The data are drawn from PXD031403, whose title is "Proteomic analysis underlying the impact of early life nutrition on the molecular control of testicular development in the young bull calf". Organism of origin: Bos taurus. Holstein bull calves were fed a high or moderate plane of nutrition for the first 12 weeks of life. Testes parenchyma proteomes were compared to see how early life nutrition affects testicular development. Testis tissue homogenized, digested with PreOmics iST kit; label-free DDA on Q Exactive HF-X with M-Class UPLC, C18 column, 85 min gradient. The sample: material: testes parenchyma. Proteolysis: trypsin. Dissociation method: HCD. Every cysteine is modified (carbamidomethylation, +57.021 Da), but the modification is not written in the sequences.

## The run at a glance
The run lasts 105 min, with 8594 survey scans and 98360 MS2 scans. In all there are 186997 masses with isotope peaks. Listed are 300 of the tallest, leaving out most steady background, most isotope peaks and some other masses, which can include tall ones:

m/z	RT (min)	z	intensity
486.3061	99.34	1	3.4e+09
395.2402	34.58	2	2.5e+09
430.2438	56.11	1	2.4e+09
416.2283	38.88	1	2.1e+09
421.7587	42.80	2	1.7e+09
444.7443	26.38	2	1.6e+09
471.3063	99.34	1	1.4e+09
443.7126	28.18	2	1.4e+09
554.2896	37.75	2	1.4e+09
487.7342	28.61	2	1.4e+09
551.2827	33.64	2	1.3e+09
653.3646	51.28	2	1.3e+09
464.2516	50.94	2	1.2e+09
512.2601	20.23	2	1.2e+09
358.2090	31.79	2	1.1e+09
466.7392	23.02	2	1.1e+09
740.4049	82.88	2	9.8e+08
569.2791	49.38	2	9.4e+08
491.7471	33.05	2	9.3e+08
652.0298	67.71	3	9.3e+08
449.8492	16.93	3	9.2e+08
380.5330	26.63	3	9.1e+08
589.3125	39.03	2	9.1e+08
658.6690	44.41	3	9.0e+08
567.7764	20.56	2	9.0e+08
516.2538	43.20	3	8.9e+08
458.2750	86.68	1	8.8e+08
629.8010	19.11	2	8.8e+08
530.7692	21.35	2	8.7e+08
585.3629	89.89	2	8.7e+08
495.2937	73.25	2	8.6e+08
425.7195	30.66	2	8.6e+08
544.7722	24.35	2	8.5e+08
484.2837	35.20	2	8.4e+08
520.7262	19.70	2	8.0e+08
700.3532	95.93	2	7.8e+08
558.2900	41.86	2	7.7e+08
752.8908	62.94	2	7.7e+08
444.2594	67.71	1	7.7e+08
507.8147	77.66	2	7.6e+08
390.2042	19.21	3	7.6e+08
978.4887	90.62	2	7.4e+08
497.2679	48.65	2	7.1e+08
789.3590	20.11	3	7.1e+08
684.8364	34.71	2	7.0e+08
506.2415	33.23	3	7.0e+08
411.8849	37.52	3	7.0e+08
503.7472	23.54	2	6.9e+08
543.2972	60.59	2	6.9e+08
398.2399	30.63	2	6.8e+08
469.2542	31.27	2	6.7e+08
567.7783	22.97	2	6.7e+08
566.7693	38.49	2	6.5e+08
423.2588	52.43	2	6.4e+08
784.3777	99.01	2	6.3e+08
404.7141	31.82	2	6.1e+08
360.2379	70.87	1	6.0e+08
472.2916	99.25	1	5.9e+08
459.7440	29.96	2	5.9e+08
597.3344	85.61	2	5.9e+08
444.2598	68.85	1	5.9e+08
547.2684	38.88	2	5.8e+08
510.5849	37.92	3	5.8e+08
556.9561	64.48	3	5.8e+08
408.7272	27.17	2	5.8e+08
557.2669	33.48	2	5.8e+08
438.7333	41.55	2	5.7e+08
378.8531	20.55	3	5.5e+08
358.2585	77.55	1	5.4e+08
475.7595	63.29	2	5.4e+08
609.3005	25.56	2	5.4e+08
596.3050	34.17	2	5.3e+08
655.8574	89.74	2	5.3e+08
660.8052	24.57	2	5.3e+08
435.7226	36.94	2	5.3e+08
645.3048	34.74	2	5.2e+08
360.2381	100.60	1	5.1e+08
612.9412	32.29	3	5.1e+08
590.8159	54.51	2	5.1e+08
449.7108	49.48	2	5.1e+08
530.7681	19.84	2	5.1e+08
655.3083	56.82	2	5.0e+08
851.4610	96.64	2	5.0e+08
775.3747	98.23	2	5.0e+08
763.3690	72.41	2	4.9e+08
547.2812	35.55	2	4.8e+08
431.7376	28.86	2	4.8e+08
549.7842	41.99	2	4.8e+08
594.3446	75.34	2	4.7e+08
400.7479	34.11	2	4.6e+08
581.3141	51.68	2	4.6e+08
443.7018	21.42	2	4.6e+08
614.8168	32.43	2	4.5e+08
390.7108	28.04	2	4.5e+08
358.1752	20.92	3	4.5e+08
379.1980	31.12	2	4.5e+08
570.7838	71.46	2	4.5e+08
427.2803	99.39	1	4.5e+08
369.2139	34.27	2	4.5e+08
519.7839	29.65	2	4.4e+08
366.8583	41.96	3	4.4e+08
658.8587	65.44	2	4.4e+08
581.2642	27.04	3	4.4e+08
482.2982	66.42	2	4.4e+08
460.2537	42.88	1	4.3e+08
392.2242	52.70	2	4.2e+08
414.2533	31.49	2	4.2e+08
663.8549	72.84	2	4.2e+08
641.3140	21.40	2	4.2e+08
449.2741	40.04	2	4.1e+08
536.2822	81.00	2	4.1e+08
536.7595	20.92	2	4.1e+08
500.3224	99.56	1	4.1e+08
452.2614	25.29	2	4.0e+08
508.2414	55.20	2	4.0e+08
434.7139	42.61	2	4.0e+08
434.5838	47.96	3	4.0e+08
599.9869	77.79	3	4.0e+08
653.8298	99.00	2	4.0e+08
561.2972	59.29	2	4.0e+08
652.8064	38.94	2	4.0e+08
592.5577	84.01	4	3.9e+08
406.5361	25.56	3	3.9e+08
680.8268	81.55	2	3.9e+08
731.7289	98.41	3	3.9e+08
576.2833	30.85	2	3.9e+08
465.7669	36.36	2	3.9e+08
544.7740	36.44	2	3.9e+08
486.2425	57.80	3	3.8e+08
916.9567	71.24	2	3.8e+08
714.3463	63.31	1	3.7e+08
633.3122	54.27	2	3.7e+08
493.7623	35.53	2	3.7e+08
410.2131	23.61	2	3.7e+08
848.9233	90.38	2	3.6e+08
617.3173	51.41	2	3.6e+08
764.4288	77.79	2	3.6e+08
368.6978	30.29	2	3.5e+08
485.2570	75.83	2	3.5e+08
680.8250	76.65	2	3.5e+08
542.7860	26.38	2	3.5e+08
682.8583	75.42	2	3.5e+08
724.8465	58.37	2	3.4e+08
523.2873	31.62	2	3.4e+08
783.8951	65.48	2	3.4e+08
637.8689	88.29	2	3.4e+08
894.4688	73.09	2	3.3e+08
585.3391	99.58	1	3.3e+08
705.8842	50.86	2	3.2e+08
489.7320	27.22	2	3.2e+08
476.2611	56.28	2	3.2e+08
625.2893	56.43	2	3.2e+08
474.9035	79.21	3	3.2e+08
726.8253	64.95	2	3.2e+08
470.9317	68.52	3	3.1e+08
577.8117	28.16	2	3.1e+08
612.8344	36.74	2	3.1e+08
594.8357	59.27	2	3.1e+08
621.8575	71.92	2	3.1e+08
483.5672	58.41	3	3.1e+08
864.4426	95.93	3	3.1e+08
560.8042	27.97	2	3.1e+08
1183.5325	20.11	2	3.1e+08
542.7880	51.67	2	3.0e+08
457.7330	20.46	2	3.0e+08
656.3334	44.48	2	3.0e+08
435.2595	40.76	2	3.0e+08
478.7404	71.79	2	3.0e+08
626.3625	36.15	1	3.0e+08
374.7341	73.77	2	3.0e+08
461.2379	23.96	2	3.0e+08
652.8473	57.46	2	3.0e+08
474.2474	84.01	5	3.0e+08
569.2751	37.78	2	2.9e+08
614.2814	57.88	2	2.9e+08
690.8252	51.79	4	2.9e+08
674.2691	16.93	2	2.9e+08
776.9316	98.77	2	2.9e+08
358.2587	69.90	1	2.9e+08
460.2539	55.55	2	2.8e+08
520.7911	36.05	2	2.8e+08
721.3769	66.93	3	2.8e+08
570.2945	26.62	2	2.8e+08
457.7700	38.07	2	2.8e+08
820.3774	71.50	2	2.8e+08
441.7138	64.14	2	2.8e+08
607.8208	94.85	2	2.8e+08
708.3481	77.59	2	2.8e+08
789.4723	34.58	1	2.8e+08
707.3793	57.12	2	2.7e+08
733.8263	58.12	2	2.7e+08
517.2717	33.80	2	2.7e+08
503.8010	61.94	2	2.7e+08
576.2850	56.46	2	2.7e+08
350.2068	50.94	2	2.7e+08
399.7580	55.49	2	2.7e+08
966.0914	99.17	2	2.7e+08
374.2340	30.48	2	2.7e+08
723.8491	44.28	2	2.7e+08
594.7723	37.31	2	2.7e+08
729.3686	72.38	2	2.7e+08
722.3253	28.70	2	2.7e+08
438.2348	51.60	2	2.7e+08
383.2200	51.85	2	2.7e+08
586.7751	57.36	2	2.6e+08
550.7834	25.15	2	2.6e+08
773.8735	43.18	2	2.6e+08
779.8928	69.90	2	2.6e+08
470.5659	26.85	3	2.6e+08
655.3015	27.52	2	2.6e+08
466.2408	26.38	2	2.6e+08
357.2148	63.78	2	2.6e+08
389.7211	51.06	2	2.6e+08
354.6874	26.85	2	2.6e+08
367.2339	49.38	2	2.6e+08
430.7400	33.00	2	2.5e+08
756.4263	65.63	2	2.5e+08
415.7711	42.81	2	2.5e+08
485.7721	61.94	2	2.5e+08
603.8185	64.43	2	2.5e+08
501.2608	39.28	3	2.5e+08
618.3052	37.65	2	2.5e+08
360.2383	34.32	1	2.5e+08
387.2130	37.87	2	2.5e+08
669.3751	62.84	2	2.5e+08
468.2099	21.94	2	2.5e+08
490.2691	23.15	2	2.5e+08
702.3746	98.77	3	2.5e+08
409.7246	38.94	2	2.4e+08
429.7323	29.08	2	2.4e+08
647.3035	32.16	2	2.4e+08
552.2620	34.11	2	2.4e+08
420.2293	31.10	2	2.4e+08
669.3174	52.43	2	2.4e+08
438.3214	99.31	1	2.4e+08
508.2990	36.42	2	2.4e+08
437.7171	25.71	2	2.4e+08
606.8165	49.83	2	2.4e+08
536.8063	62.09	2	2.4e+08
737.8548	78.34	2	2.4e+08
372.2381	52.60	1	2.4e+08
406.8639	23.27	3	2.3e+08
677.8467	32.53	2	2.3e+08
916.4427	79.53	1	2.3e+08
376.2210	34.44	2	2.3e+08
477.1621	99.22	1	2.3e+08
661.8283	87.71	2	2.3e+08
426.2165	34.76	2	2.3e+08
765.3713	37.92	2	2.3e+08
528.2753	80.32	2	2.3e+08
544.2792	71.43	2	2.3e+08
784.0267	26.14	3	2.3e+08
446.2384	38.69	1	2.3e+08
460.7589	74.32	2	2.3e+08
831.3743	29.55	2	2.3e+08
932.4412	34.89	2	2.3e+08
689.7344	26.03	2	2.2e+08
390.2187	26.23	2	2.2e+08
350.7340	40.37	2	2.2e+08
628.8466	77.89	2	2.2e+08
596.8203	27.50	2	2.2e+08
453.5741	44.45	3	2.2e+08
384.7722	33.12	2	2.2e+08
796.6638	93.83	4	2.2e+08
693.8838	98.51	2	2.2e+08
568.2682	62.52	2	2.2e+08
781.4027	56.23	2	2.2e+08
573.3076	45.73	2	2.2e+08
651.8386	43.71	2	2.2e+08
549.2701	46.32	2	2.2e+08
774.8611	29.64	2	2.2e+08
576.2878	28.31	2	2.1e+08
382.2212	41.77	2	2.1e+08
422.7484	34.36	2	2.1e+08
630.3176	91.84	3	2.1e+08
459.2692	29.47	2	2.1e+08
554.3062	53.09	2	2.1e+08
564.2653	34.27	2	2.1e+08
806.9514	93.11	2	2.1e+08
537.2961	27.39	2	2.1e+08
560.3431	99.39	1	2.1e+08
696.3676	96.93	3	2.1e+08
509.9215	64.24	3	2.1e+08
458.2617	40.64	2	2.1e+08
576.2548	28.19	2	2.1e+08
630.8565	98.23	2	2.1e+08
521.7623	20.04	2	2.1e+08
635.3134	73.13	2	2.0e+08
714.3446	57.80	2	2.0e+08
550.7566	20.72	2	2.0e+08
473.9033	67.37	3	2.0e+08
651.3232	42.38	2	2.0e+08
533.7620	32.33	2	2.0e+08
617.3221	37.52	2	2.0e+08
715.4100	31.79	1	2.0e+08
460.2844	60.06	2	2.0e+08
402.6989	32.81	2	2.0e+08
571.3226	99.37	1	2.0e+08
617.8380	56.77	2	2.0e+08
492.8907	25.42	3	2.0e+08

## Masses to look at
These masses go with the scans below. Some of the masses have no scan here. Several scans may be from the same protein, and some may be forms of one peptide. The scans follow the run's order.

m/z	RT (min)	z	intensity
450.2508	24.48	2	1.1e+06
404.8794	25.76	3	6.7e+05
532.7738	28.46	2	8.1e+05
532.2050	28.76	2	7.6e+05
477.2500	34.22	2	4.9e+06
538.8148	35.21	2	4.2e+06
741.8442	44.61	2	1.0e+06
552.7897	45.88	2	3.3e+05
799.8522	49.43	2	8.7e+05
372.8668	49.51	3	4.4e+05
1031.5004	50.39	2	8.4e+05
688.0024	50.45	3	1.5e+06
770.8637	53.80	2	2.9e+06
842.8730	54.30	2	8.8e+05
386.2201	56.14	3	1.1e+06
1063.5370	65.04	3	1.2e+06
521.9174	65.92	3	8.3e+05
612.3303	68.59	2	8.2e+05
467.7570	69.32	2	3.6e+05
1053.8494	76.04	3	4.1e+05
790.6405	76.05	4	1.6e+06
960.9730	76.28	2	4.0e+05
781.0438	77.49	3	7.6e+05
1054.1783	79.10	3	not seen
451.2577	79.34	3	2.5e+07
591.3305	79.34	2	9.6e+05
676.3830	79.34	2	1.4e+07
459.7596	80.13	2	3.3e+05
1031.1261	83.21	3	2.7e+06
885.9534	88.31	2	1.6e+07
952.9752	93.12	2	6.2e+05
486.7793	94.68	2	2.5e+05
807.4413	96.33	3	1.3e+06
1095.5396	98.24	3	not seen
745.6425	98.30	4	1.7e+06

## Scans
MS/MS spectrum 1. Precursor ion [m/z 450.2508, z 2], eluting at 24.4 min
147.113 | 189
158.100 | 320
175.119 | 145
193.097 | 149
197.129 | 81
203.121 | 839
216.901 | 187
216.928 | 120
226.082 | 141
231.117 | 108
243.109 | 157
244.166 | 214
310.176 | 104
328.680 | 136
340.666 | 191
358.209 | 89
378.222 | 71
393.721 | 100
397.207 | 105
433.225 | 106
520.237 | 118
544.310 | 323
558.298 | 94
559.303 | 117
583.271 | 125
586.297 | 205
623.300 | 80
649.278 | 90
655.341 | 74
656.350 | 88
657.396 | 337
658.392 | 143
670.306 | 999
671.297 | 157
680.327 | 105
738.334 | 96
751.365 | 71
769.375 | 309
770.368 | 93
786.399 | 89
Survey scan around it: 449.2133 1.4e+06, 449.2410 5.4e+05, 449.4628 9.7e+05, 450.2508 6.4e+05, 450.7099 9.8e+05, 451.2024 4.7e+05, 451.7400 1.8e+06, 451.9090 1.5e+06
Ranked matches:
1. NQLSVNPK | near certain
From: GB1/RHD3-type G domain-containing protein (LOC507055, A0AAF6DMA1)
Annotated peaks: y1 at 147.113, y2 at 244.166, y3 at 358.209, y5 at 544.310, y6 at 657.396, b2 at 243.109, b2-NH3 at 226.082
Likely co-fragmented peptide: MVSADSYK/2 at m/z 450.71, with b2 at 231.117, y2 at 310.176, y3 at 397.207, y5 at 583.271, y6 at 670.306, y7 at 769.375

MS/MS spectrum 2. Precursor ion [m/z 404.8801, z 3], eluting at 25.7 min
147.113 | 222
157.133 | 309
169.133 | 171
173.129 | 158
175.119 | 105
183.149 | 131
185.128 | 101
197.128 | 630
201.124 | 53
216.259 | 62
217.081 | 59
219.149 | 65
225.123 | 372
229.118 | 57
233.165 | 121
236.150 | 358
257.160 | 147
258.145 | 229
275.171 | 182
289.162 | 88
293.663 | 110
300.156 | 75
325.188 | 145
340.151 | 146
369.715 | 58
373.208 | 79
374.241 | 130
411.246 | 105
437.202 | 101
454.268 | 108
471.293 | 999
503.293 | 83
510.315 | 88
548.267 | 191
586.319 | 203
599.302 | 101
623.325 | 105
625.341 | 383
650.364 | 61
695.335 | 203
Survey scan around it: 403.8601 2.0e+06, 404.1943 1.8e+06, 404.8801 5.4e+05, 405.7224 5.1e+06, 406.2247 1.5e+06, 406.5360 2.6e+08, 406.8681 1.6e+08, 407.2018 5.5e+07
Ranked matches:
1. SLSQHVEAVDK | toss-up
From: Cerebellar deration related protein 2 like (CDR2L, A0AAA9SVG0), if the peptide is right
Annotated peaks: y1 at 147.113, b2 at 201.124, a2 at 173.129

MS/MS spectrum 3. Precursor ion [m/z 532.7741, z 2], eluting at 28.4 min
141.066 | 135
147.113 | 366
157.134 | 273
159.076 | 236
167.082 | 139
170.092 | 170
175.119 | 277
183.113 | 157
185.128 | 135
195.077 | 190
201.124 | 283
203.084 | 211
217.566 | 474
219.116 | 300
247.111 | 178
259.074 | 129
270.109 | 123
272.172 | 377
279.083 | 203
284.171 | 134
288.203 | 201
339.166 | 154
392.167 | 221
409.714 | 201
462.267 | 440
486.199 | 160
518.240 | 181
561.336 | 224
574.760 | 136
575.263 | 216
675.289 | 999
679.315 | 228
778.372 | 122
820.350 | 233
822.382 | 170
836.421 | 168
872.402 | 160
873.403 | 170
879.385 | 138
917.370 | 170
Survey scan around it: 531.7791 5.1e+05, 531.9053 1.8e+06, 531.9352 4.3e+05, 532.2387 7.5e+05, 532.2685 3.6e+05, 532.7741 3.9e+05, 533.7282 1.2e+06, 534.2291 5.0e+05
Ranked matches:
1. EVQM(+15.99)VSSLR | near certain
From: WD repeat-containing protein 11 (WDR11, A0AAA9TZ92)
Annotated peaks: y1 at 175.119, y2 at 288.203, y4 at 462.267, y5 at 561.336, y7 at 836.421, y7-H2O^2 at 409.714, b3-H2O at 339.166, b4-H2O at 486.199, b8-NH3 at 873.403, a2 at 201.124

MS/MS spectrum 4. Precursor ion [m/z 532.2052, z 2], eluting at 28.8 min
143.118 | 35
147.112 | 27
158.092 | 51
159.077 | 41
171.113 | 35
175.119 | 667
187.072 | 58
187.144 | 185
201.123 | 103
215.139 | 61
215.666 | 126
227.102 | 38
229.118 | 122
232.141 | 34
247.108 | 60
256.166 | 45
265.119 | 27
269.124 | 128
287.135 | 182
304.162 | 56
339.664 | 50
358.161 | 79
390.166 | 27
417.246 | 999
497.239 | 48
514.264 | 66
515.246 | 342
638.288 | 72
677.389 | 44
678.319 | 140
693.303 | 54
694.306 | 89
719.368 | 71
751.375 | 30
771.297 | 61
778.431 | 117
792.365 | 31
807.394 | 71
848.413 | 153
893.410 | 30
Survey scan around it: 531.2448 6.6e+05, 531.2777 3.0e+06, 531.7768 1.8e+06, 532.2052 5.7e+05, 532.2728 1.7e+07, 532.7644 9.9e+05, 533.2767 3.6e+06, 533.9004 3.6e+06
Ranked matches:
1. EYSDDCFK | very likely
From: Lysosomal Pro-X carboxypeptidase (PRCP, Q2TA14)
Annotated peaks: y1 at 147.112, y6 at 771.297, a2 at 265.119

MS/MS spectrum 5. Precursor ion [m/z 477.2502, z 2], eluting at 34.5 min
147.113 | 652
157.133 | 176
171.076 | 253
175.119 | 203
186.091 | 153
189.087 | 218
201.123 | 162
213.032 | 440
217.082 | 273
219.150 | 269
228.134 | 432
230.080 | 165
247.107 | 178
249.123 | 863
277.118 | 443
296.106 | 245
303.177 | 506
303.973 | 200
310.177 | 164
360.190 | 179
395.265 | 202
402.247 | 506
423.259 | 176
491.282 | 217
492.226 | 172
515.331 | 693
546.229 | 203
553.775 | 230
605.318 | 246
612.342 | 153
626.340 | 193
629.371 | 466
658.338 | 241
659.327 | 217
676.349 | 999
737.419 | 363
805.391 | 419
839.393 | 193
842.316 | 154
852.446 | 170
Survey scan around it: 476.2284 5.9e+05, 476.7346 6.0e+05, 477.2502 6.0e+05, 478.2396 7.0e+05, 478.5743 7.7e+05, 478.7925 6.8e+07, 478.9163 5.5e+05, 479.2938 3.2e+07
Ranked matches:
1. TDNSILYK | near certain
From: Adenylate kinase isoenzyme 6 (AK6, A5PJA1)
Annotated peaks: y1 at 147.113, y2 at 310.177, y3 at 423.259, y6 at 737.419, y7 at 852.446, b2 at 217.082, a2 at 189.087

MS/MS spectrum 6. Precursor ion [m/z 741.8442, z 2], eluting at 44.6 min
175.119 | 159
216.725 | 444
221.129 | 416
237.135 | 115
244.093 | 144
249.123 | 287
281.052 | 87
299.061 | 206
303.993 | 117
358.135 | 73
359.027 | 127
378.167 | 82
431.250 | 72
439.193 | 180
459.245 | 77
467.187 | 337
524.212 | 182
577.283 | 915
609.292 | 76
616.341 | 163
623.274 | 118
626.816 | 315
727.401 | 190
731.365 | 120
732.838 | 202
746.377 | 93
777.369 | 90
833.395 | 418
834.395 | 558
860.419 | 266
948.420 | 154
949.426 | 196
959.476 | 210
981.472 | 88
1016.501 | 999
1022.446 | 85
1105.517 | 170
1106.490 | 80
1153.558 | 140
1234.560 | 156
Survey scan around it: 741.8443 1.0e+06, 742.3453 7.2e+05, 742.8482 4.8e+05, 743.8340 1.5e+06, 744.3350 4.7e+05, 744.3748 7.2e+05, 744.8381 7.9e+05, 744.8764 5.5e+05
Ranked matches:
1. DDVHGVEDELAQR | near certain
From: Adducin 3 (ADD3, Q08E01)
Annotated peaks: y1 at 175.119, y5 at 616.341, y6 at 731.365, y7 at 860.419, y8 at 959.476, y9 at 1016.501, y10 at 1153.558, y10^2 at 577.283, y11^2 at 626.816, b4 at 467.187, b5 at 524.212, b6 at 623.274, a4 at 439.193, prec-H2O^2 at 732.838, internal VH at 237.135

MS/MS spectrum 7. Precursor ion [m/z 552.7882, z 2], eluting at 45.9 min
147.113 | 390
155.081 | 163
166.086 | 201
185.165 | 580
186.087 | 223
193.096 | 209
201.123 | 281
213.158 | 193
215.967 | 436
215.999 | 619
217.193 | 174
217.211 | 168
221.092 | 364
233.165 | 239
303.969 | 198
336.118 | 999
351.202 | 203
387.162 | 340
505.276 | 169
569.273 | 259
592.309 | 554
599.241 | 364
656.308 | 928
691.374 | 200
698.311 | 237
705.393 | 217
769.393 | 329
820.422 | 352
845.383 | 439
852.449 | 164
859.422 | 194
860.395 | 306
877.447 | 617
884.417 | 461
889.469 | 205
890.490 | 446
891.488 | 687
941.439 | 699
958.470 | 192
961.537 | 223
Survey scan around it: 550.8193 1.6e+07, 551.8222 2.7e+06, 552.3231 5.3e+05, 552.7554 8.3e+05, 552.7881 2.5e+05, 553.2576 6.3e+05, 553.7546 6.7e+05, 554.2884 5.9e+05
Ranked matches:
1. RDDPDVFLK | near certain
From: SH2 domain-containing protein 1A (SH2D1A, Q3ZBB1)
Annotated peaks: y1 at 147.113, b3 at 387.162, b5 at 599.241, b6 at 698.311, b7 at 845.383, b8 at 958.470, y6-NH3^2 at 351.202, b8-NH3 at 941.439

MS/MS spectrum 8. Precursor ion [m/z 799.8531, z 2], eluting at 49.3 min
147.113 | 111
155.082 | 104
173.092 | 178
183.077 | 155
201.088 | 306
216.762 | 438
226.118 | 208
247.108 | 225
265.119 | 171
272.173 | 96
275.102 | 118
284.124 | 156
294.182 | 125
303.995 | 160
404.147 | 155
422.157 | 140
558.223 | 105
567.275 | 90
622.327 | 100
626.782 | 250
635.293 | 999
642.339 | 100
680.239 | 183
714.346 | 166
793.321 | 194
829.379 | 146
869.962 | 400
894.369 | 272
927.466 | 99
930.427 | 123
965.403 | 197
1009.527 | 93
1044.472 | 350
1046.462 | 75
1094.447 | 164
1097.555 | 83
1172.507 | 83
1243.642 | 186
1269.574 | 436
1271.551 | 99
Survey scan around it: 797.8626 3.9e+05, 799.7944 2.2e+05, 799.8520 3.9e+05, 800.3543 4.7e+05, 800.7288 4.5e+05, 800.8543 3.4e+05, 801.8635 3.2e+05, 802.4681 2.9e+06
Ranked matches:
1. EAEPQNTDFSGEFK | near certain
From: Pleckstrin homology domain containing A5 (PLEKHA5, A0A3Q1MKS3)
Annotated peaks: y1 at 147.113, y2 at 294.182, y5 at 567.275, y6 at 714.346, y7 at 829.379, y8 at 930.427, y9 at 1044.472, y10 at 1172.507, y11 at 1269.574, y11^2 at 635.293, b2 at 201.088, y11-NH3^2 at 626.782, b2-H2O at 183.077, a2 at 173.092, internal PQ at 226.118

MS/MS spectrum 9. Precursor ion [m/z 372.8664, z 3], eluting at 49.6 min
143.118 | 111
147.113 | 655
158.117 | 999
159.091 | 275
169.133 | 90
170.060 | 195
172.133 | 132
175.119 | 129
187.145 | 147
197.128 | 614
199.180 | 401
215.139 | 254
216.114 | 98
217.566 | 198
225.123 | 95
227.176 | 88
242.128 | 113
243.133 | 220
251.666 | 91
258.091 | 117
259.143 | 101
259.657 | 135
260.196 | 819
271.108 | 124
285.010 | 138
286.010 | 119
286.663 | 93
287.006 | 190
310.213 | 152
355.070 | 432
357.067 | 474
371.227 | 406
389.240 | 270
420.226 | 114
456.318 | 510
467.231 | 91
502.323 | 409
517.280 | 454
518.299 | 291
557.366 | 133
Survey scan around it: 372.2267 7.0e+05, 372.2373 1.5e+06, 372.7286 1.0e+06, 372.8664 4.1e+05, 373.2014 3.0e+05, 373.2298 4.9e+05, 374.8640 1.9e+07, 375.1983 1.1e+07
Ranked matches:
1. TIHTFPCLK | near certain
From: Cerebellar deration related protein 2 like (CDR2L, A0AAA9SVG0)
Annotated peaks: y1 at 147.113, y2 at 260.196, y3 at 420.226, y4 at 517.280, y4^2 at 259.143, b2 at 215.139, b2-H2O at 197.128, a2 at 187.145

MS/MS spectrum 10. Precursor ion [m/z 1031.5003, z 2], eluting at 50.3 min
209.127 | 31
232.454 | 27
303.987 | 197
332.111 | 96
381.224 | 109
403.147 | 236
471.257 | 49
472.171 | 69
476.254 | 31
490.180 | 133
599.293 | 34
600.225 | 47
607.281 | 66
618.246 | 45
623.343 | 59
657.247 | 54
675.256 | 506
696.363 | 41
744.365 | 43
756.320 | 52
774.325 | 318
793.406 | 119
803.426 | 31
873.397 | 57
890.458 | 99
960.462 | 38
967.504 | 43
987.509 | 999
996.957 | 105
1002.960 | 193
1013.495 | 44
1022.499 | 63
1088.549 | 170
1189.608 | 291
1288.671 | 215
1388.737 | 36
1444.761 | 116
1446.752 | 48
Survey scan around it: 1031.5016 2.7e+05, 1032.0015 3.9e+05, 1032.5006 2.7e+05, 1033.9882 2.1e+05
Ranked matches:
1. (+42.01)-SSDASQGVVTTPPPPSMPHK | near certain
From: Adducin 3 (ADD3, Q08E01)
Annotated peaks: y3 at 381.224, y5 at 599.293, y6 at 696.363, y7 at 793.406, y8 at 890.458, y9 at 987.509, y10 at 1088.549, y11 at 1189.608, y12 at 1288.671, y14 at 1444.761, b3 at 332.111, b4 at 403.147, b5 at 490.180, b6 at 618.246, b7 at 675.256, b8 at 774.325, b9 at 873.397, b5-H2O at 472.171, b6-H2O at 600.225, b7-H2O at 657.247, b8-H2O at 756.320, prec-H2O^2 at 1022.499, internal PPPPS at 476.254

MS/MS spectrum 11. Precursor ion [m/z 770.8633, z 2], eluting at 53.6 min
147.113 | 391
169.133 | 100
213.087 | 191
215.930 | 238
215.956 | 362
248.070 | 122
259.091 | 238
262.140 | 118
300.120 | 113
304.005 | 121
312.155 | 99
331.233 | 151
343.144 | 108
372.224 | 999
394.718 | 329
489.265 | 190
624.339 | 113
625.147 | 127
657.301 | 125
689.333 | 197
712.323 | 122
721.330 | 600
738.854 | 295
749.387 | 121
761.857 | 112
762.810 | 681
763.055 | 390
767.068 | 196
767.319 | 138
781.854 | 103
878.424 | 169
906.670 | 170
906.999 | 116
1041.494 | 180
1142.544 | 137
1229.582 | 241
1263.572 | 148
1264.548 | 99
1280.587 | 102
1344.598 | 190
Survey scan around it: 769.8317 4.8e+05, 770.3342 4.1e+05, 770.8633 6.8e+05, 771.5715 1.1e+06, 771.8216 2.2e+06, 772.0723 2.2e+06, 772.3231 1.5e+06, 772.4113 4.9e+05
Ranked matches:
1. VPDSTYEM(+15.99)IGGLDK | near certain
From: 26S proteasome regulatory subunit 8 (PSMC5, P62194)
Annotated peaks: y1 at 147.113, y2 at 262.140, y5 at 489.265, y7 at 749.387, y8 at 878.424, y9 at 1041.494, y10 at 1142.544, y11 at 1229.582, y12 at 1344.598, y13^2 at 721.330, b3 at 312.155, y13-CH4SO^2 at 689.333, y13-H2O^2 at 712.323, a2 at 169.133, prec-H2O^2 at 761.857, internal PDS at 300.120

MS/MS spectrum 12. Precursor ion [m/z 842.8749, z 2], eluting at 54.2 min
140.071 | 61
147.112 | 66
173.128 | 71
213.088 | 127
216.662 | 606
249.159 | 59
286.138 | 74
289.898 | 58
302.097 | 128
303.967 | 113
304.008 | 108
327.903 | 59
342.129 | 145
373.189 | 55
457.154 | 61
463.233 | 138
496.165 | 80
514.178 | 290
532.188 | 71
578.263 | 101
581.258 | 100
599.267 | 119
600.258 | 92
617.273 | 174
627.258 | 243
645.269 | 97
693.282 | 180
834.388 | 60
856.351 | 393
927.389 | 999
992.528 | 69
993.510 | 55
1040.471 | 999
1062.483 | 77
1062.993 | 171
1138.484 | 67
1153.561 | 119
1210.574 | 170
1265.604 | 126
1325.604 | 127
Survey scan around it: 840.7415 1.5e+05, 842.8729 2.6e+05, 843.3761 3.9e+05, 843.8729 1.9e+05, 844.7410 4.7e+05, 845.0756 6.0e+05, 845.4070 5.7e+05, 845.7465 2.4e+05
Ranked matches:
1. ETEDGIIAYDDCGVK | near certain
From: Cold shock domain-containing protein E1 (CSDE1, A0A3Q1ML77)
Annotated peaks: y1 at 147.112, y4 at 463.233, y5 at 578.263, y6 at 693.282, y7 at 856.351, y8 at 927.389, y9 at 1040.471, y10 at 1153.561, y11 at 1210.574, y12 at 1325.604, b5 at 532.188, b6 at 645.269, b2-H2O at 213.088, b3-H2O at 342.129, b4-H2O at 457.154, b5-H2O at 514.178, b6-H2O at 627.258, a6 at 617.273, internal DGI at 286.138, internal EDG at 302.097

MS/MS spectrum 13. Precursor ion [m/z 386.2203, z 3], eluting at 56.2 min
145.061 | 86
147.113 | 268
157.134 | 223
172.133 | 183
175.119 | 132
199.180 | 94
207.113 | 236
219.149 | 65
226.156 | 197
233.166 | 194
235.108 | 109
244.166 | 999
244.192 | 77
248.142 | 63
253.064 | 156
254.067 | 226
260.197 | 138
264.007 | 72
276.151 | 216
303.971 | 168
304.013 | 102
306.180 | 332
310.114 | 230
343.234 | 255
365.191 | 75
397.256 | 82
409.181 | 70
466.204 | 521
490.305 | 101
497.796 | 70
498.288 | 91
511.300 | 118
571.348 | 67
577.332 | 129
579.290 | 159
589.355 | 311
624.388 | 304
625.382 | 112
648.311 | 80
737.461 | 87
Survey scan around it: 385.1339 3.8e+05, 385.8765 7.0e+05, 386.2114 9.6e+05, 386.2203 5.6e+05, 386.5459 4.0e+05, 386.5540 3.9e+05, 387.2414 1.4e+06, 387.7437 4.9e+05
Ranked matches:
1. GSQFILNHLK | near certain
From: Protein O-glucosyltransferase 1 (POGLUT1, Q5E9Q1)
Annotated peaks: y1 at 147.113, y2 at 260.197, y3 at 397.256, y4 at 511.300, y5 at 624.388, y6 at 737.461, b2 at 145.061, y8-NH3^2 at 498.288

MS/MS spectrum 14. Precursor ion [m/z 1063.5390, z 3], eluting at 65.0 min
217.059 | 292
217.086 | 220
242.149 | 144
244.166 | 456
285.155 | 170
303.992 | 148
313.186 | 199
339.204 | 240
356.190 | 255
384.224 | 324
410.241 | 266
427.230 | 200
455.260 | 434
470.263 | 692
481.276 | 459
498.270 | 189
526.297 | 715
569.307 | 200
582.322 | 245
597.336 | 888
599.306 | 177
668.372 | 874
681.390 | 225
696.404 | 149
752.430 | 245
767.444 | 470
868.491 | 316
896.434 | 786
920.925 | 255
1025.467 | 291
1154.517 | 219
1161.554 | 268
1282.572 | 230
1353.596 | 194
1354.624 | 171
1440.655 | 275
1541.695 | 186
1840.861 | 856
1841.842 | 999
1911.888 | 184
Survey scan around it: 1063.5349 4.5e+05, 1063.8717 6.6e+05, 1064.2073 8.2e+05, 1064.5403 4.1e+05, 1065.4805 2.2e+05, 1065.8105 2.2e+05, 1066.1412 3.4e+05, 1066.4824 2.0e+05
Ranked matches:
1. AVAAAAAAAVTPAAVAAPTTTSAQEEPEAEPEPK | near certain
From: Serine/arginine repetitive matrix protein 1 (SRRM1, A0A3Q1MSC8)
Annotated peaks: y2 at 244.166, y4 at 470.263, y5 at 599.306, y8 at 896.434, y9 at 1025.467, y10 at 1154.517, y11 at 1282.572, y12 at 1353.596, y13 at 1440.655, y14 at 1541.695, y17 at 1840.861, y17^2 at 920.925, y18 at 1911.888, b3 at 242.149, b4 at 313.186, b5 at 384.224, b6 at 455.260, b7 at 526.297, b8 at 597.336, b9 at 668.372, b10 at 767.444, b11 at 868.491, internal AAAA at 285.155, internal PAAV at 339.204, internal PAAVA at 410.241, internal PAAVAA at 481.276

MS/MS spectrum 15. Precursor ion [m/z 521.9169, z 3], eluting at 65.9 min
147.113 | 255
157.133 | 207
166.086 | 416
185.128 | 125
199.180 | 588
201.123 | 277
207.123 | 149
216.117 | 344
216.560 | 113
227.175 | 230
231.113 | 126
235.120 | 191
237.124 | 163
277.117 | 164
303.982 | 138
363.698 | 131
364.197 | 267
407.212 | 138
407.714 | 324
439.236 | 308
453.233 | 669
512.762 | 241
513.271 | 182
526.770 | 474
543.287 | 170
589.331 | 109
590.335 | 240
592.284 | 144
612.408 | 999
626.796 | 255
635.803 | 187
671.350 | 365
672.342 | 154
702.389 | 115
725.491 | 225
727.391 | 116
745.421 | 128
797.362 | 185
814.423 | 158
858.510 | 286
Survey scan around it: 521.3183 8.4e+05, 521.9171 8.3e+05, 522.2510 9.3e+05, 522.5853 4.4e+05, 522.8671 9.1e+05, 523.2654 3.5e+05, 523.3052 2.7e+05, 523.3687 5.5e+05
Ranked matches:
1. RLDSAQPHFMSQF | near certain
From: Methionine aminopeptidase 1 (METAP1, A6QLA4)
Annotated peaks: y1 at 166.086, b5 at 543.287, b6 at 671.350, b8^2 at 453.233, b9^2 at 526.770, b10^2 at 592.284, b11^2 at 635.803, y2-NH3 at 277.117, b11-H2O^2 at 626.796

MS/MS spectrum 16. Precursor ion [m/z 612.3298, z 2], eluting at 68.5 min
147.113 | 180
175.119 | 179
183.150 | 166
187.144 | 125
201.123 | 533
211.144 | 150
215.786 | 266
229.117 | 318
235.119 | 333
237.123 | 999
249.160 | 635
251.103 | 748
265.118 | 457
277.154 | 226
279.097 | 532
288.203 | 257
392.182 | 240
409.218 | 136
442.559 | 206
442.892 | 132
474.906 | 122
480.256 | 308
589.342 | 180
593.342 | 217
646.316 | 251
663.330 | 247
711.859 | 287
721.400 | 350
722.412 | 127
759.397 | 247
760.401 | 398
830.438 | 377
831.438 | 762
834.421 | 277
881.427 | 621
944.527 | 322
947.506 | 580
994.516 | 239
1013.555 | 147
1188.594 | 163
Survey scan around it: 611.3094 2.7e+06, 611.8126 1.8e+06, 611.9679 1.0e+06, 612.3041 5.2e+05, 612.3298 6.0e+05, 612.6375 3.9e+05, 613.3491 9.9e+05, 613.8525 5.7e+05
Ranked matches:
1. YILGSIVDSEK | very likely
From: Rho guanine nucleotide exchange factor 10 (ARHGEF10, E1BH05)
Annotated peaks: y1 at 147.113, y8 at 834.421, y9 at 947.506, b2 at 277.154, y7-H2O at 759.397, a2 at 249.160

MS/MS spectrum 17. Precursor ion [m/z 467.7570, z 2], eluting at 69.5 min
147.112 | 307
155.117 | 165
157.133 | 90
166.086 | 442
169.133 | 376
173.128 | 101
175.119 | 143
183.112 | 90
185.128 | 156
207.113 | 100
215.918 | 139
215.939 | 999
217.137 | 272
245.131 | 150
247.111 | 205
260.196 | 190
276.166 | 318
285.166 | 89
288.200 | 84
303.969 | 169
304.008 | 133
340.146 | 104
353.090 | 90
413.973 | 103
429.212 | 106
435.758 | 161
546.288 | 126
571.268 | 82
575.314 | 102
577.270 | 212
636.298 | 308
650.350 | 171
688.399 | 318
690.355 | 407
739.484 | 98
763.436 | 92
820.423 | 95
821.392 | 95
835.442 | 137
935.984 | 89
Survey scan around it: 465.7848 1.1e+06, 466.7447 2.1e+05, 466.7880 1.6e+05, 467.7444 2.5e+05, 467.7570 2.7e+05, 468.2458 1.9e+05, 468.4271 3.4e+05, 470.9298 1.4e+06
Ranked matches:
1. VM(+15.99)IWELK | near certain
From: WD repeat-containing protein 11 (WDR11, A0AAA9TZ92)
Annotated peaks: y1 at 147.112, y2 at 260.196, y4 at 575.314, y5 at 688.399, y6 at 835.442, b2 at 247.111, b2-CH4SO at 183.112, prec-CH4SO^2 at 435.758

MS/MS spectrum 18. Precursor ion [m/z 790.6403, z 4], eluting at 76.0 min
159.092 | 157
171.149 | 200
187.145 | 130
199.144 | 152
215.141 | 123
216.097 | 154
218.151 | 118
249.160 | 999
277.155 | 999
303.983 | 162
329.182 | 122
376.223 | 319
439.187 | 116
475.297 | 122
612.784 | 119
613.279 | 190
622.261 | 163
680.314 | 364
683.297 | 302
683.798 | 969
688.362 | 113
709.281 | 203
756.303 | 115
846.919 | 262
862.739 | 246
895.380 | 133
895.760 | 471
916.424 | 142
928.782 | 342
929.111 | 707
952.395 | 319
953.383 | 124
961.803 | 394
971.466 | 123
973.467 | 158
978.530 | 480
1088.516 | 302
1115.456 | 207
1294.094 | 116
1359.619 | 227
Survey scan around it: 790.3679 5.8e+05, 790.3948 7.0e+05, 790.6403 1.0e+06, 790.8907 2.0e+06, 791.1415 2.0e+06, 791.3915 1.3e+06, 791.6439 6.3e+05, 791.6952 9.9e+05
Ranked matches:
1. YLVVVTDGHPLEGYKEPCGGLEDAVNEAK | very likely
From: Collagen alpha-1(VI) chain (COL6A1, E1BI98)
Annotated peaks: y2 at 218.151, y13 at 1359.619, y13^2 at 680.314, y20^2 at 1088.516, y24^3 at 862.739, y25^3 at 895.760, y26^3 at 928.782, y27^3 at 961.803, b2 at 277.155, b3 at 376.223, b4 at 475.297, y3-H2O at 329.182, y9-NH3 at 971.466, a2 at 249.160, internal VV-CO at 171.149, internal VV at 199.144, y26^3+i at 929.111
Likely co-fragmented peptide: LTESPCALVASQYGWSGNM(+15.99)ER/3 at m/z 791.36, with b2 at 215.141, y5 at 622.261, y7 at 895.380, y8 at 952.395, y9 at 1115.456

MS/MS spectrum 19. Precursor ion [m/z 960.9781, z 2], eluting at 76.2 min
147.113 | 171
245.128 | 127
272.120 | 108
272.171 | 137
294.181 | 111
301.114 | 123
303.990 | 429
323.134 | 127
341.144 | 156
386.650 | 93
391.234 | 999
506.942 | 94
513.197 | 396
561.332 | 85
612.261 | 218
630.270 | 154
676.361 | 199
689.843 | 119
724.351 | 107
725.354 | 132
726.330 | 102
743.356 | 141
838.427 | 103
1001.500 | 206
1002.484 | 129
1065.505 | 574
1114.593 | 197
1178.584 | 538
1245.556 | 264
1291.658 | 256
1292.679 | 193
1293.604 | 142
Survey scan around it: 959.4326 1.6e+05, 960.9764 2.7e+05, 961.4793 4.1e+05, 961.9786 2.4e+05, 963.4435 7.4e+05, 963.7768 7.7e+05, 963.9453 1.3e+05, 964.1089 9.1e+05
Ranked matches:
1. ETQGDVILGDM(+15.99)GQGIPFK | very likely
From: 18S rRNA (guanine-N(7))-methyltransferase (BUD23, Q58DP0)
Annotated peaks: y1 at 147.113, y2 at 294.181, y3 at 391.234, y5 at 561.332, y10 at 1065.505, y11 at 1178.584, y12 at 1291.658, b6 at 630.270, b7 at 743.356, y10-CH4SO at 1001.500, y11-CH4SO at 1114.593, b3-H2O at 341.144, b5-H2O at 513.197, b6-H2O at 612.261, b7-H2O at 725.354, b7-NH3 at 726.330, b8-H2O at 838.427, internal PF at 245.128, internal QGD at 301.114

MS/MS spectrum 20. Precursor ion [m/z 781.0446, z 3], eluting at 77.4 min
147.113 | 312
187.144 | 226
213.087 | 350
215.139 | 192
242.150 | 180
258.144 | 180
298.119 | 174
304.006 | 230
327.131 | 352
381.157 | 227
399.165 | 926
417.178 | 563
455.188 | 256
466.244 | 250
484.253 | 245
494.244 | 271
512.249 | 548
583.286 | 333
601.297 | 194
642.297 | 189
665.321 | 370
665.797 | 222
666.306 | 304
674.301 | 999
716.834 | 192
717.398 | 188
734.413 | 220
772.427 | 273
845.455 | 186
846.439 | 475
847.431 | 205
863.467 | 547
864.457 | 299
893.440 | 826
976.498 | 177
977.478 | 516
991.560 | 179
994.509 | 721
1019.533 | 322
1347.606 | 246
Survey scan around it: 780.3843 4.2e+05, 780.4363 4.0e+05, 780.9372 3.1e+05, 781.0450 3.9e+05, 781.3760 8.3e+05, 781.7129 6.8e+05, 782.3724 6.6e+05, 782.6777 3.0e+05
Ranked matches:
1. QLLHLEEMPDNQLDENFQK | very likely
From: GB1/RHD3-type G domain-containing protein (LOC507055, A0AAF6DMA1)
Annotated peaks: y1 at 147.113, y5 at 665.321, y7 at 893.440, y11 at 1347.606, y11^2 at 674.301, b2 at 242.150, b6 at 734.413, b7 at 863.467, b8 at 994.509, y2-NH3 at 258.144, y11-NH3^2 at 665.797, b6-NH3 at 717.398, b7-H2O at 845.455, b7-NH3 at 846.439, b8-H2O at 976.498, b8-NH3 at 977.478, internal PD at 213.087, internal PDN at 327.131, internal PDNQ at 455.188

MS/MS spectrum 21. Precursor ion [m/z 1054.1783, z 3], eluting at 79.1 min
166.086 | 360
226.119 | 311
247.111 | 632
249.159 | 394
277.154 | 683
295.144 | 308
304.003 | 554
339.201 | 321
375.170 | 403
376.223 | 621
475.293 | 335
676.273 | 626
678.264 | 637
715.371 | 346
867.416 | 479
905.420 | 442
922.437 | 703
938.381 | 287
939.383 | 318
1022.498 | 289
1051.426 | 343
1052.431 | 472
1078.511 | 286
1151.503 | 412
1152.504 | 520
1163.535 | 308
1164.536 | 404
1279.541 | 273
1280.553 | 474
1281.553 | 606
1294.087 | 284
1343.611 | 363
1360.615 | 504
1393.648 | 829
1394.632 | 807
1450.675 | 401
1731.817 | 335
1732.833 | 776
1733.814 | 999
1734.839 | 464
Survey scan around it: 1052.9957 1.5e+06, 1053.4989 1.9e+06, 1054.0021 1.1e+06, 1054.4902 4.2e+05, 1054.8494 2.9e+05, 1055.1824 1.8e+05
Ranked matches:
1. YLVVVTDGHPLEGYKEPCGGLEDAVN(+0.98)EAK | long shot
From: Collagen alpha-1(VI) chain (COL6A1, E1BI98), if the peptide is right
Annotated peaks: y13 at 1360.615, y24^2 at 1294.087, y25^2 at 1343.611, b2 at 277.154, b3 at 376.223, b4 at 475.293, a2 at 249.159

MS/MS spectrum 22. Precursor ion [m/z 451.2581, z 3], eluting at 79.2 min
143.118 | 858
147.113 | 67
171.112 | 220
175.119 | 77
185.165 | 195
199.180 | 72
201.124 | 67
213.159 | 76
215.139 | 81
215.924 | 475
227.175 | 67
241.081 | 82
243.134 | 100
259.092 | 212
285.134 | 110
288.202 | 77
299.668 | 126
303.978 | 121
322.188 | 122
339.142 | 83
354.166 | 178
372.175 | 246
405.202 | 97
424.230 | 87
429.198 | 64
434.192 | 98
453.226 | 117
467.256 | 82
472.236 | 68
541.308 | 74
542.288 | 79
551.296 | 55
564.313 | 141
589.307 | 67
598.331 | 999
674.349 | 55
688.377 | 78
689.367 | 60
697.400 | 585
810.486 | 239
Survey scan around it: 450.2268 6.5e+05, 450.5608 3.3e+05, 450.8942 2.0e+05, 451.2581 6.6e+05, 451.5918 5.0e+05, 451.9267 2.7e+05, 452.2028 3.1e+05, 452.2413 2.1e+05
Ranked matches:
1. GLEELLVGGSHLK | near certain
From: Collagen alpha-1(VI) chain (COL6A1, E1BI98)
Annotated peaks: y1 at 147.113, y5 at 541.308, y6 at 598.331, y6^2 at 299.668, y7 at 697.400, y8 at 810.486, b2 at 171.112, b4 at 429.198, b5 at 542.288, y4-NH3 at 467.256, a2 at 143.118, internal LV-CO at 185.165, internal LL-CO at 199.180, internal LV at 213.159, internal LE-CO at 215.139, internal LL at 227.175, internal EE-H2O at 241.081, internal LE at 243.134, internal EE at 259.092, internal GGSH at 339.142, internal LEE-H2O at 354.166, internal LEE at 372.175

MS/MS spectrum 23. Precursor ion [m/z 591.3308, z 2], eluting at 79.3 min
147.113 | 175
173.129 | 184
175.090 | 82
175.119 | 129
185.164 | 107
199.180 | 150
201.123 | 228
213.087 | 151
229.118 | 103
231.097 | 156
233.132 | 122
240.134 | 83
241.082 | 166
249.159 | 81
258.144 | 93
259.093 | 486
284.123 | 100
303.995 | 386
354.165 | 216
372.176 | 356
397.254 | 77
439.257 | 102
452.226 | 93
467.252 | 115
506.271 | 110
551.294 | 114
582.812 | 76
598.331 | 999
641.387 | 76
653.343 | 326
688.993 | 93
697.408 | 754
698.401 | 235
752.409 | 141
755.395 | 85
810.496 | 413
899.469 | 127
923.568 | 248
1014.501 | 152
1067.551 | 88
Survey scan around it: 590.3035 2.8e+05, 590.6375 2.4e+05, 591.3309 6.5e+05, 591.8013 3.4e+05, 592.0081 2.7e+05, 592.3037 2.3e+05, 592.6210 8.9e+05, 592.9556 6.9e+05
Compared with scan 22, this peptide measures about 170.11 Da lighter. The two peak together, so the shorter may have broken off the longer in the ion source. The peaks in common include scan 22's y1, y6, y7 and y8. Shifted by that mass: scan 22's b4 to 259.093 (b2 here), b5 to 372.176 (b3 here).
Ranked matches:
1. EELLVGGSHLK | near certain
From: Collagen alpha-1(VI) chain (COL6A1, E1BI98)
Annotated peaks: y1 at 147.113, y3 at 397.254, y6 at 598.331, y7 at 697.408, y8 at 810.496, y9 at 923.568, b2 at 259.093, b3 at 372.176, b2-H2O at 241.082, b3-H2O at 354.165, b4-H2O at 467.252, a2 at 231.097, prec-NH3^2 at 582.812

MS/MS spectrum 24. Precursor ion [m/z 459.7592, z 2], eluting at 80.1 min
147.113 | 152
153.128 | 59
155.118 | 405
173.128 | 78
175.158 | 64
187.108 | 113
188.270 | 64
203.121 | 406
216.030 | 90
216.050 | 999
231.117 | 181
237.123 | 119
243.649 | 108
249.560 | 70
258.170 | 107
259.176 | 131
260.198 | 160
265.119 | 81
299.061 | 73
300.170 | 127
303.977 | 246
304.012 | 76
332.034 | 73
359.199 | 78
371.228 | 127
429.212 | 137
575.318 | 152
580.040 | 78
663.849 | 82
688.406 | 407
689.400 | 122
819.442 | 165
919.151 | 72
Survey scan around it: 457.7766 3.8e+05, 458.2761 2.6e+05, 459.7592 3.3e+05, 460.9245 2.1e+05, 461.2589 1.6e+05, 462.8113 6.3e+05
Against scan 17, the neutral mass is about 16.00 Da lighter. Shared peaks include that scan's y1, y2, y4 and y5. Moved by the same mass: scan 17's b2 to 231.117, y6 to 819.442.
Ranked matches:
1. VMIWELK | near certain
From: WD repeat-containing protein 11 (WDR11, A0AAA9TZ92)
Annotated peaks: y1 at 147.113, y2 at 260.198, y4 at 575.318, y5 at 688.406, y6 at 819.442, b2 at 231.117, y3-H2O at 371.228, a2 at 203.121, internal IWE at 429.212

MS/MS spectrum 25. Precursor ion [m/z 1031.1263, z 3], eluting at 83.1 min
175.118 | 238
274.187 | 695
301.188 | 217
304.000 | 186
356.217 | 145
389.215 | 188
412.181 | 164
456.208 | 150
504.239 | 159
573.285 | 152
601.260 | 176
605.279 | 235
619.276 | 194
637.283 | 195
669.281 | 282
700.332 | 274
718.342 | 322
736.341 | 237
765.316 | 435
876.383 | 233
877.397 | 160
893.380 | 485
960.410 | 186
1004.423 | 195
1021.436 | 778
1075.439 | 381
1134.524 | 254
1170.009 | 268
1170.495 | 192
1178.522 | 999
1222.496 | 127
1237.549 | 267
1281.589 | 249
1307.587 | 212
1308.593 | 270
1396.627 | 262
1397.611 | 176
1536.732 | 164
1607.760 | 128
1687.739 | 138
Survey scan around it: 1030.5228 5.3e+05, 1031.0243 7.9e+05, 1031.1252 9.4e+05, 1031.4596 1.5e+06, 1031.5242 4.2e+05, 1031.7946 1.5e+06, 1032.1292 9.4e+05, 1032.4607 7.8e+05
Ranked matches:
1. YDGSTIVPGEQGAEYQDFIQQCTDDVR | near certain
From: Coactosin-like protein (COTL1, Q2HJ57)
Annotated peaks: y1 at 175.118, y2 at 274.187, y3 at 389.215, y4 at 504.239, y5 at 605.279, y6 at 765.316, y7 at 893.380, y8 at 1021.436, y9 at 1134.524, y10 at 1281.589, y11 at 1396.627, y13 at 1687.739, y20^2 at 1178.522, b6 at 637.283, b7 at 736.341, y8-NH3 at 1004.423, y20-NH3^2 at 1170.009, b6-H2O at 619.276, b7-H2O at 718.342, internal PGEQ at 412.181

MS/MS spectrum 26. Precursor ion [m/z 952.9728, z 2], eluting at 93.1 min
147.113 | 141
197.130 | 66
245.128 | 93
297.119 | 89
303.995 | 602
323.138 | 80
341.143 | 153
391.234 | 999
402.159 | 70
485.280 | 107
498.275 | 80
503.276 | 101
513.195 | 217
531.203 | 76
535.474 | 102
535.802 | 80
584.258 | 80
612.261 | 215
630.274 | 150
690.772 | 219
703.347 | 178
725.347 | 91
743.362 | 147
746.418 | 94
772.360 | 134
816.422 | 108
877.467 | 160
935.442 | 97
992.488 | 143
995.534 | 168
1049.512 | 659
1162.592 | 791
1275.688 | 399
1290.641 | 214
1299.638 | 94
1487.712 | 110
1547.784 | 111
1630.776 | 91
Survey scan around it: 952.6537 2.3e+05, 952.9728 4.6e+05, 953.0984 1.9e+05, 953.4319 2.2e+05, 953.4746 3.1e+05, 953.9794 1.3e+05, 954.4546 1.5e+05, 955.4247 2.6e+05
Relative to scan 19, this peptide measures about 16.01 Da lighter. Recurring here: that scan's b6, b7, y1 and y3. Moved by the same mass: that scan's y10 to 1049.512, y11 to 1162.592.
Ranked matches:
1. ETQGDVILGDMGQGIPFK | near certain
From: 18S rRNA (guanine-N(7))-methyltransferase (BUD23, Q58DP0)
Annotated peaks: y1 at 147.113, y3 at 391.234, y7 at 746.418, y8 at 877.467, y9 at 992.488, y10 at 1049.512, y11 at 1162.592, y12 at 1275.688, b5 at 531.203, b6 at 630.274, b7 at 743.362, b3-H2O at 341.143, b5-H2O at 513.195, b6-H2O at 612.261, b7-H2O at 725.347, internal PF at 245.128

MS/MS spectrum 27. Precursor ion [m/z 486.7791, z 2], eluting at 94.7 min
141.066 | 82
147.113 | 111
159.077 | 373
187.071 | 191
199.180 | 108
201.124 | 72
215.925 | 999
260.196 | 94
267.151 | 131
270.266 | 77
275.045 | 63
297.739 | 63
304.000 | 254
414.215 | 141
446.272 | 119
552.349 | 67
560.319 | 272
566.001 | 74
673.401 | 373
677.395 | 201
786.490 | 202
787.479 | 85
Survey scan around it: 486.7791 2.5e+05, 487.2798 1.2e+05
Ranked matches:
1. DALLNWLK | near certain
From: Phosphatidylinositol 4,5-bisphosphate 3-kinase catalytic subunit beta isoform (PIK3CB, F1MYM3)
Annotated peaks: y1 at 147.113, y2 at 260.196, y3 at 446.272, y4 at 560.319, y5 at 673.401, y6 at 786.490, b2 at 187.071, a2 at 159.077, internal LNW at 414.215

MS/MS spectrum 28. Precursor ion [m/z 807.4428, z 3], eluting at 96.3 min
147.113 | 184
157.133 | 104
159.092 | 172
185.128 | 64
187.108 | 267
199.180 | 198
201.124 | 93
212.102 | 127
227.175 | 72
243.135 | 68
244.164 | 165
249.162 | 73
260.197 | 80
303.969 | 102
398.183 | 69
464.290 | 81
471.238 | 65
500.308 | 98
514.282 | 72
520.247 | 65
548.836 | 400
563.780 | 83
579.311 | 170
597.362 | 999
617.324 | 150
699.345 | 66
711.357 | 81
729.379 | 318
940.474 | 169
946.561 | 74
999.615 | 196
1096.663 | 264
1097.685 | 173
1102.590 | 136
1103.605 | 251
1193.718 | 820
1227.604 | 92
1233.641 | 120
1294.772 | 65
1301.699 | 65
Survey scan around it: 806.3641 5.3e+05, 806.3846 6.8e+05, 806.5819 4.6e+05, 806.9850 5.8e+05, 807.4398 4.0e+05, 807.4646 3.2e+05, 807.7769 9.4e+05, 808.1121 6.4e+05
Ranked matches: no confident match

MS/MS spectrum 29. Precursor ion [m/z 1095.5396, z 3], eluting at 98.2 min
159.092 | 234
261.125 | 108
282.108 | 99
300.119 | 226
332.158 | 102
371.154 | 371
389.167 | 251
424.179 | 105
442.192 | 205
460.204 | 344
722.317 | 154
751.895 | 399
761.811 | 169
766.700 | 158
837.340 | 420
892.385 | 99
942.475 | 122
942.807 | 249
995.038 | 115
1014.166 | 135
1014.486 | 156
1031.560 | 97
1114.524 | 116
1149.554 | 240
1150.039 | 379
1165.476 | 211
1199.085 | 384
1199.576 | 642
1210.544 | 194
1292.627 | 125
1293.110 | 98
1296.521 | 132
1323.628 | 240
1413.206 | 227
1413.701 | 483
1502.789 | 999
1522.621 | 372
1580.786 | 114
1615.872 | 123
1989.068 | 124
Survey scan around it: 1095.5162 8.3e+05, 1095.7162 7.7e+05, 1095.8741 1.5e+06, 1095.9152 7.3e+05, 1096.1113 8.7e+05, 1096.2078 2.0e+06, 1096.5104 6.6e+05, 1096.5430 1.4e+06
Ranked matches:
1. DTTAAPYAFQDDPYLIPTSSVESHSFLLAK | toss-up
From: Small ribosomal subunit protein mS39 (PTCD3, Q2KI62), if the peptide is right
Annotated peaks: y9 at 1031.560, y14 at 1502.789, y14^2 at 751.895, y15 at 1615.872, y18 at 1989.068, y18^2 at 995.038, y25^2 at 1413.206, b4 at 389.167, b5 at 460.204, b3-H2O at 300.119, b4-H2O at 371.154, b5-H2O at 442.192, internal APY at 332.158, internal PYAFQD at 722.317, y25^2+i at 1413.701

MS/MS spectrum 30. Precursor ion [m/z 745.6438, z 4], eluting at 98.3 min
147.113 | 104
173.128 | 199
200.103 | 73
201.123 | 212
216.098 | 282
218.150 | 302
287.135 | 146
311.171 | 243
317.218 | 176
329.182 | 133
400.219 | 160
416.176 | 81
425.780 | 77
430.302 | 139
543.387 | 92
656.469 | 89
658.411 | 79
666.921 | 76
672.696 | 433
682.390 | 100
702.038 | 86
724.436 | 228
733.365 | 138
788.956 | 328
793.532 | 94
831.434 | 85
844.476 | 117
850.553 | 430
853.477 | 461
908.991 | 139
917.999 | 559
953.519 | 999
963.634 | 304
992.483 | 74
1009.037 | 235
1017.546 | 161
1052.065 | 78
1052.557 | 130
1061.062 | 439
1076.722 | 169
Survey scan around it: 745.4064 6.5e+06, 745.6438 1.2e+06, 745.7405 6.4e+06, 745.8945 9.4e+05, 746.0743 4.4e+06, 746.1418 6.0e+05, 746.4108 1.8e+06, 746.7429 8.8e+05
Ranked matches:
1. AIGIEPSLATYHHIIQLFYQHESPSK | toss-up
From: Small ribosomal subunit protein mS39 (PTCD3, Q2KI62), if the peptide is right
Annotated peaks: y1 at 147.113, b10 at 953.519, y4-H2O at 400.219
Likely co-fragmented peptide: ISQAEEEDQQLLGHLLLVAK/3 at m/z 745.41, with b2 at 201.123, y2 at 218.150, y3 at 317.218, b3 at 329.182, y4 at 430.302, y5 at 543.387, y6 at 656.469, y7 at 793.532, y8 at 850.553, y9 at 963.634, y10 at 1076.722

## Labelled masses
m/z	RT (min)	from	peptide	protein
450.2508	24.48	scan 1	NQLSVNPK	GB1/RHD3-type G domain-containing protein (A0AAF6DMA1)
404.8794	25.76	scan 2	SLSQHVEAVDK (only a guess)	CDR2L, if the peptide is right
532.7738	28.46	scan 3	EVQM(+15.99)VSSLR	WDR11
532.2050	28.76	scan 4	EYSDDCFK	PRCP
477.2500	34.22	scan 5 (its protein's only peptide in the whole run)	TDNSILYK	AK6 (rests on one peptide)
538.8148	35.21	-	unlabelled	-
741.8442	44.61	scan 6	DDVHGVEDELAQR	ADD3
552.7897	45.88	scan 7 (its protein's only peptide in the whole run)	RDDPDVFLK	SH2D1A (rests on one peptide)
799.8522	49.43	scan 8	EAEPQNTDFSGEFK	PLEKHA5
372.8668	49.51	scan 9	TIHTFPCLK	CDR2L
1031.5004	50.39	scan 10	(+42.01)-SSDASQGVVTTPPPPSMPHK	ADD3
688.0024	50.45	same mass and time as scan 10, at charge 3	(+42.01)-SSDASQGVVTTPPPPSMPHK	ADD3
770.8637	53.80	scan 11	VPDSTYEM(+15.99)IGGLDK	PSMC5
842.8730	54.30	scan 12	ETEDGIIAYDDCGVK	CSDE1
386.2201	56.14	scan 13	GSQFILNHLK	POGLUT1
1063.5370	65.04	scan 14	AVAAAAAAAVTPAAVAAPTTTSAQEEPEAEPEPK	SRRM1
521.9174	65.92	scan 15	RLDSAQPHFMSQF	METAP1
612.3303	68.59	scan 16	YILGSIVDSEK	ARHGEF10
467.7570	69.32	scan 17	VM(+15.99)IWELK	WDR11
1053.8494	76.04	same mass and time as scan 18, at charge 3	YLVVVTDGHPLEGYKEPCGGLEDAVNEAK	COL6A1
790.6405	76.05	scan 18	YLVVVTDGHPLEGYKEPCGGLEDAVNEAK	COL6A1
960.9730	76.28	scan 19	ETQGDVILGDM(+15.99)GQGIPFK	BUD23
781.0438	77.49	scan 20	QLLHLEEMPDNQLDENFQK	GB1/RHD3-type G domain-containing protein (A0AAF6DMA1)
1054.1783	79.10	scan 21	YLVVVTDGHPLEGYKEPCGGLEDAVN(+0.98)EAK (only a guess)	COL6A1, if the peptide is right
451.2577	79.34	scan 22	GLEELLVGGSHLK	COL6A1
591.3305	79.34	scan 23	EELLVGGSHLK	COL6A1
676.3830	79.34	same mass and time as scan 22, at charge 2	GLEELLVGGSHLK	COL6A1
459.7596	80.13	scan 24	VMIWELK	WDR11
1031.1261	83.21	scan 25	YDGSTIVPGEQGAEYQDFIQQCTDDVR	COTL1
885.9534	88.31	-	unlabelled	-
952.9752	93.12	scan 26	ETQGDVILGDMGQGIPFK	BUD23
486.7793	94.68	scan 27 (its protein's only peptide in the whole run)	DALLNWLK	PIK3CB (rests on one peptide)
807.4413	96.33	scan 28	unlabelled	-
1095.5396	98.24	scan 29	DTTAAPYAFQDDPYLIPTSSVESHSFLLAK (uncertain)	PTCD3, if the peptide is right
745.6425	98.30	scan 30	AIGIEPSLATYHHIIQLFYQHESPSK (uncertain)	PTCD3, if the peptide is right

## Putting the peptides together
- Scans 1 and 20: 2 peptides of GB1/RHD3-type G domain-containing protein (LOC507055, A0AAF6DMA1). These scans cover residues 64-71 and 290-308 of its 660 residues.
- Scans 3, 17 and 24: 2 peptides of WD repeat-containing protein 11 (WDR11, A0AAA9TZ92). These scans cover residues 379-385 and 802-810 of its 1244 residues.
- Scans 6 and 10: 2 peptides of Adducin 3 (ADD3, Q08E01). These scans cover residues 2-21 and 601-613 of its 674 residues.
- Scans 18, 22 and 23: 3 peptides of Collagen alpha-1(VI) chain (COL6A1, E1BI98). These scans cover residues 136-148 and 152-180 of its 1027 residues. Scan 21 may belong here too.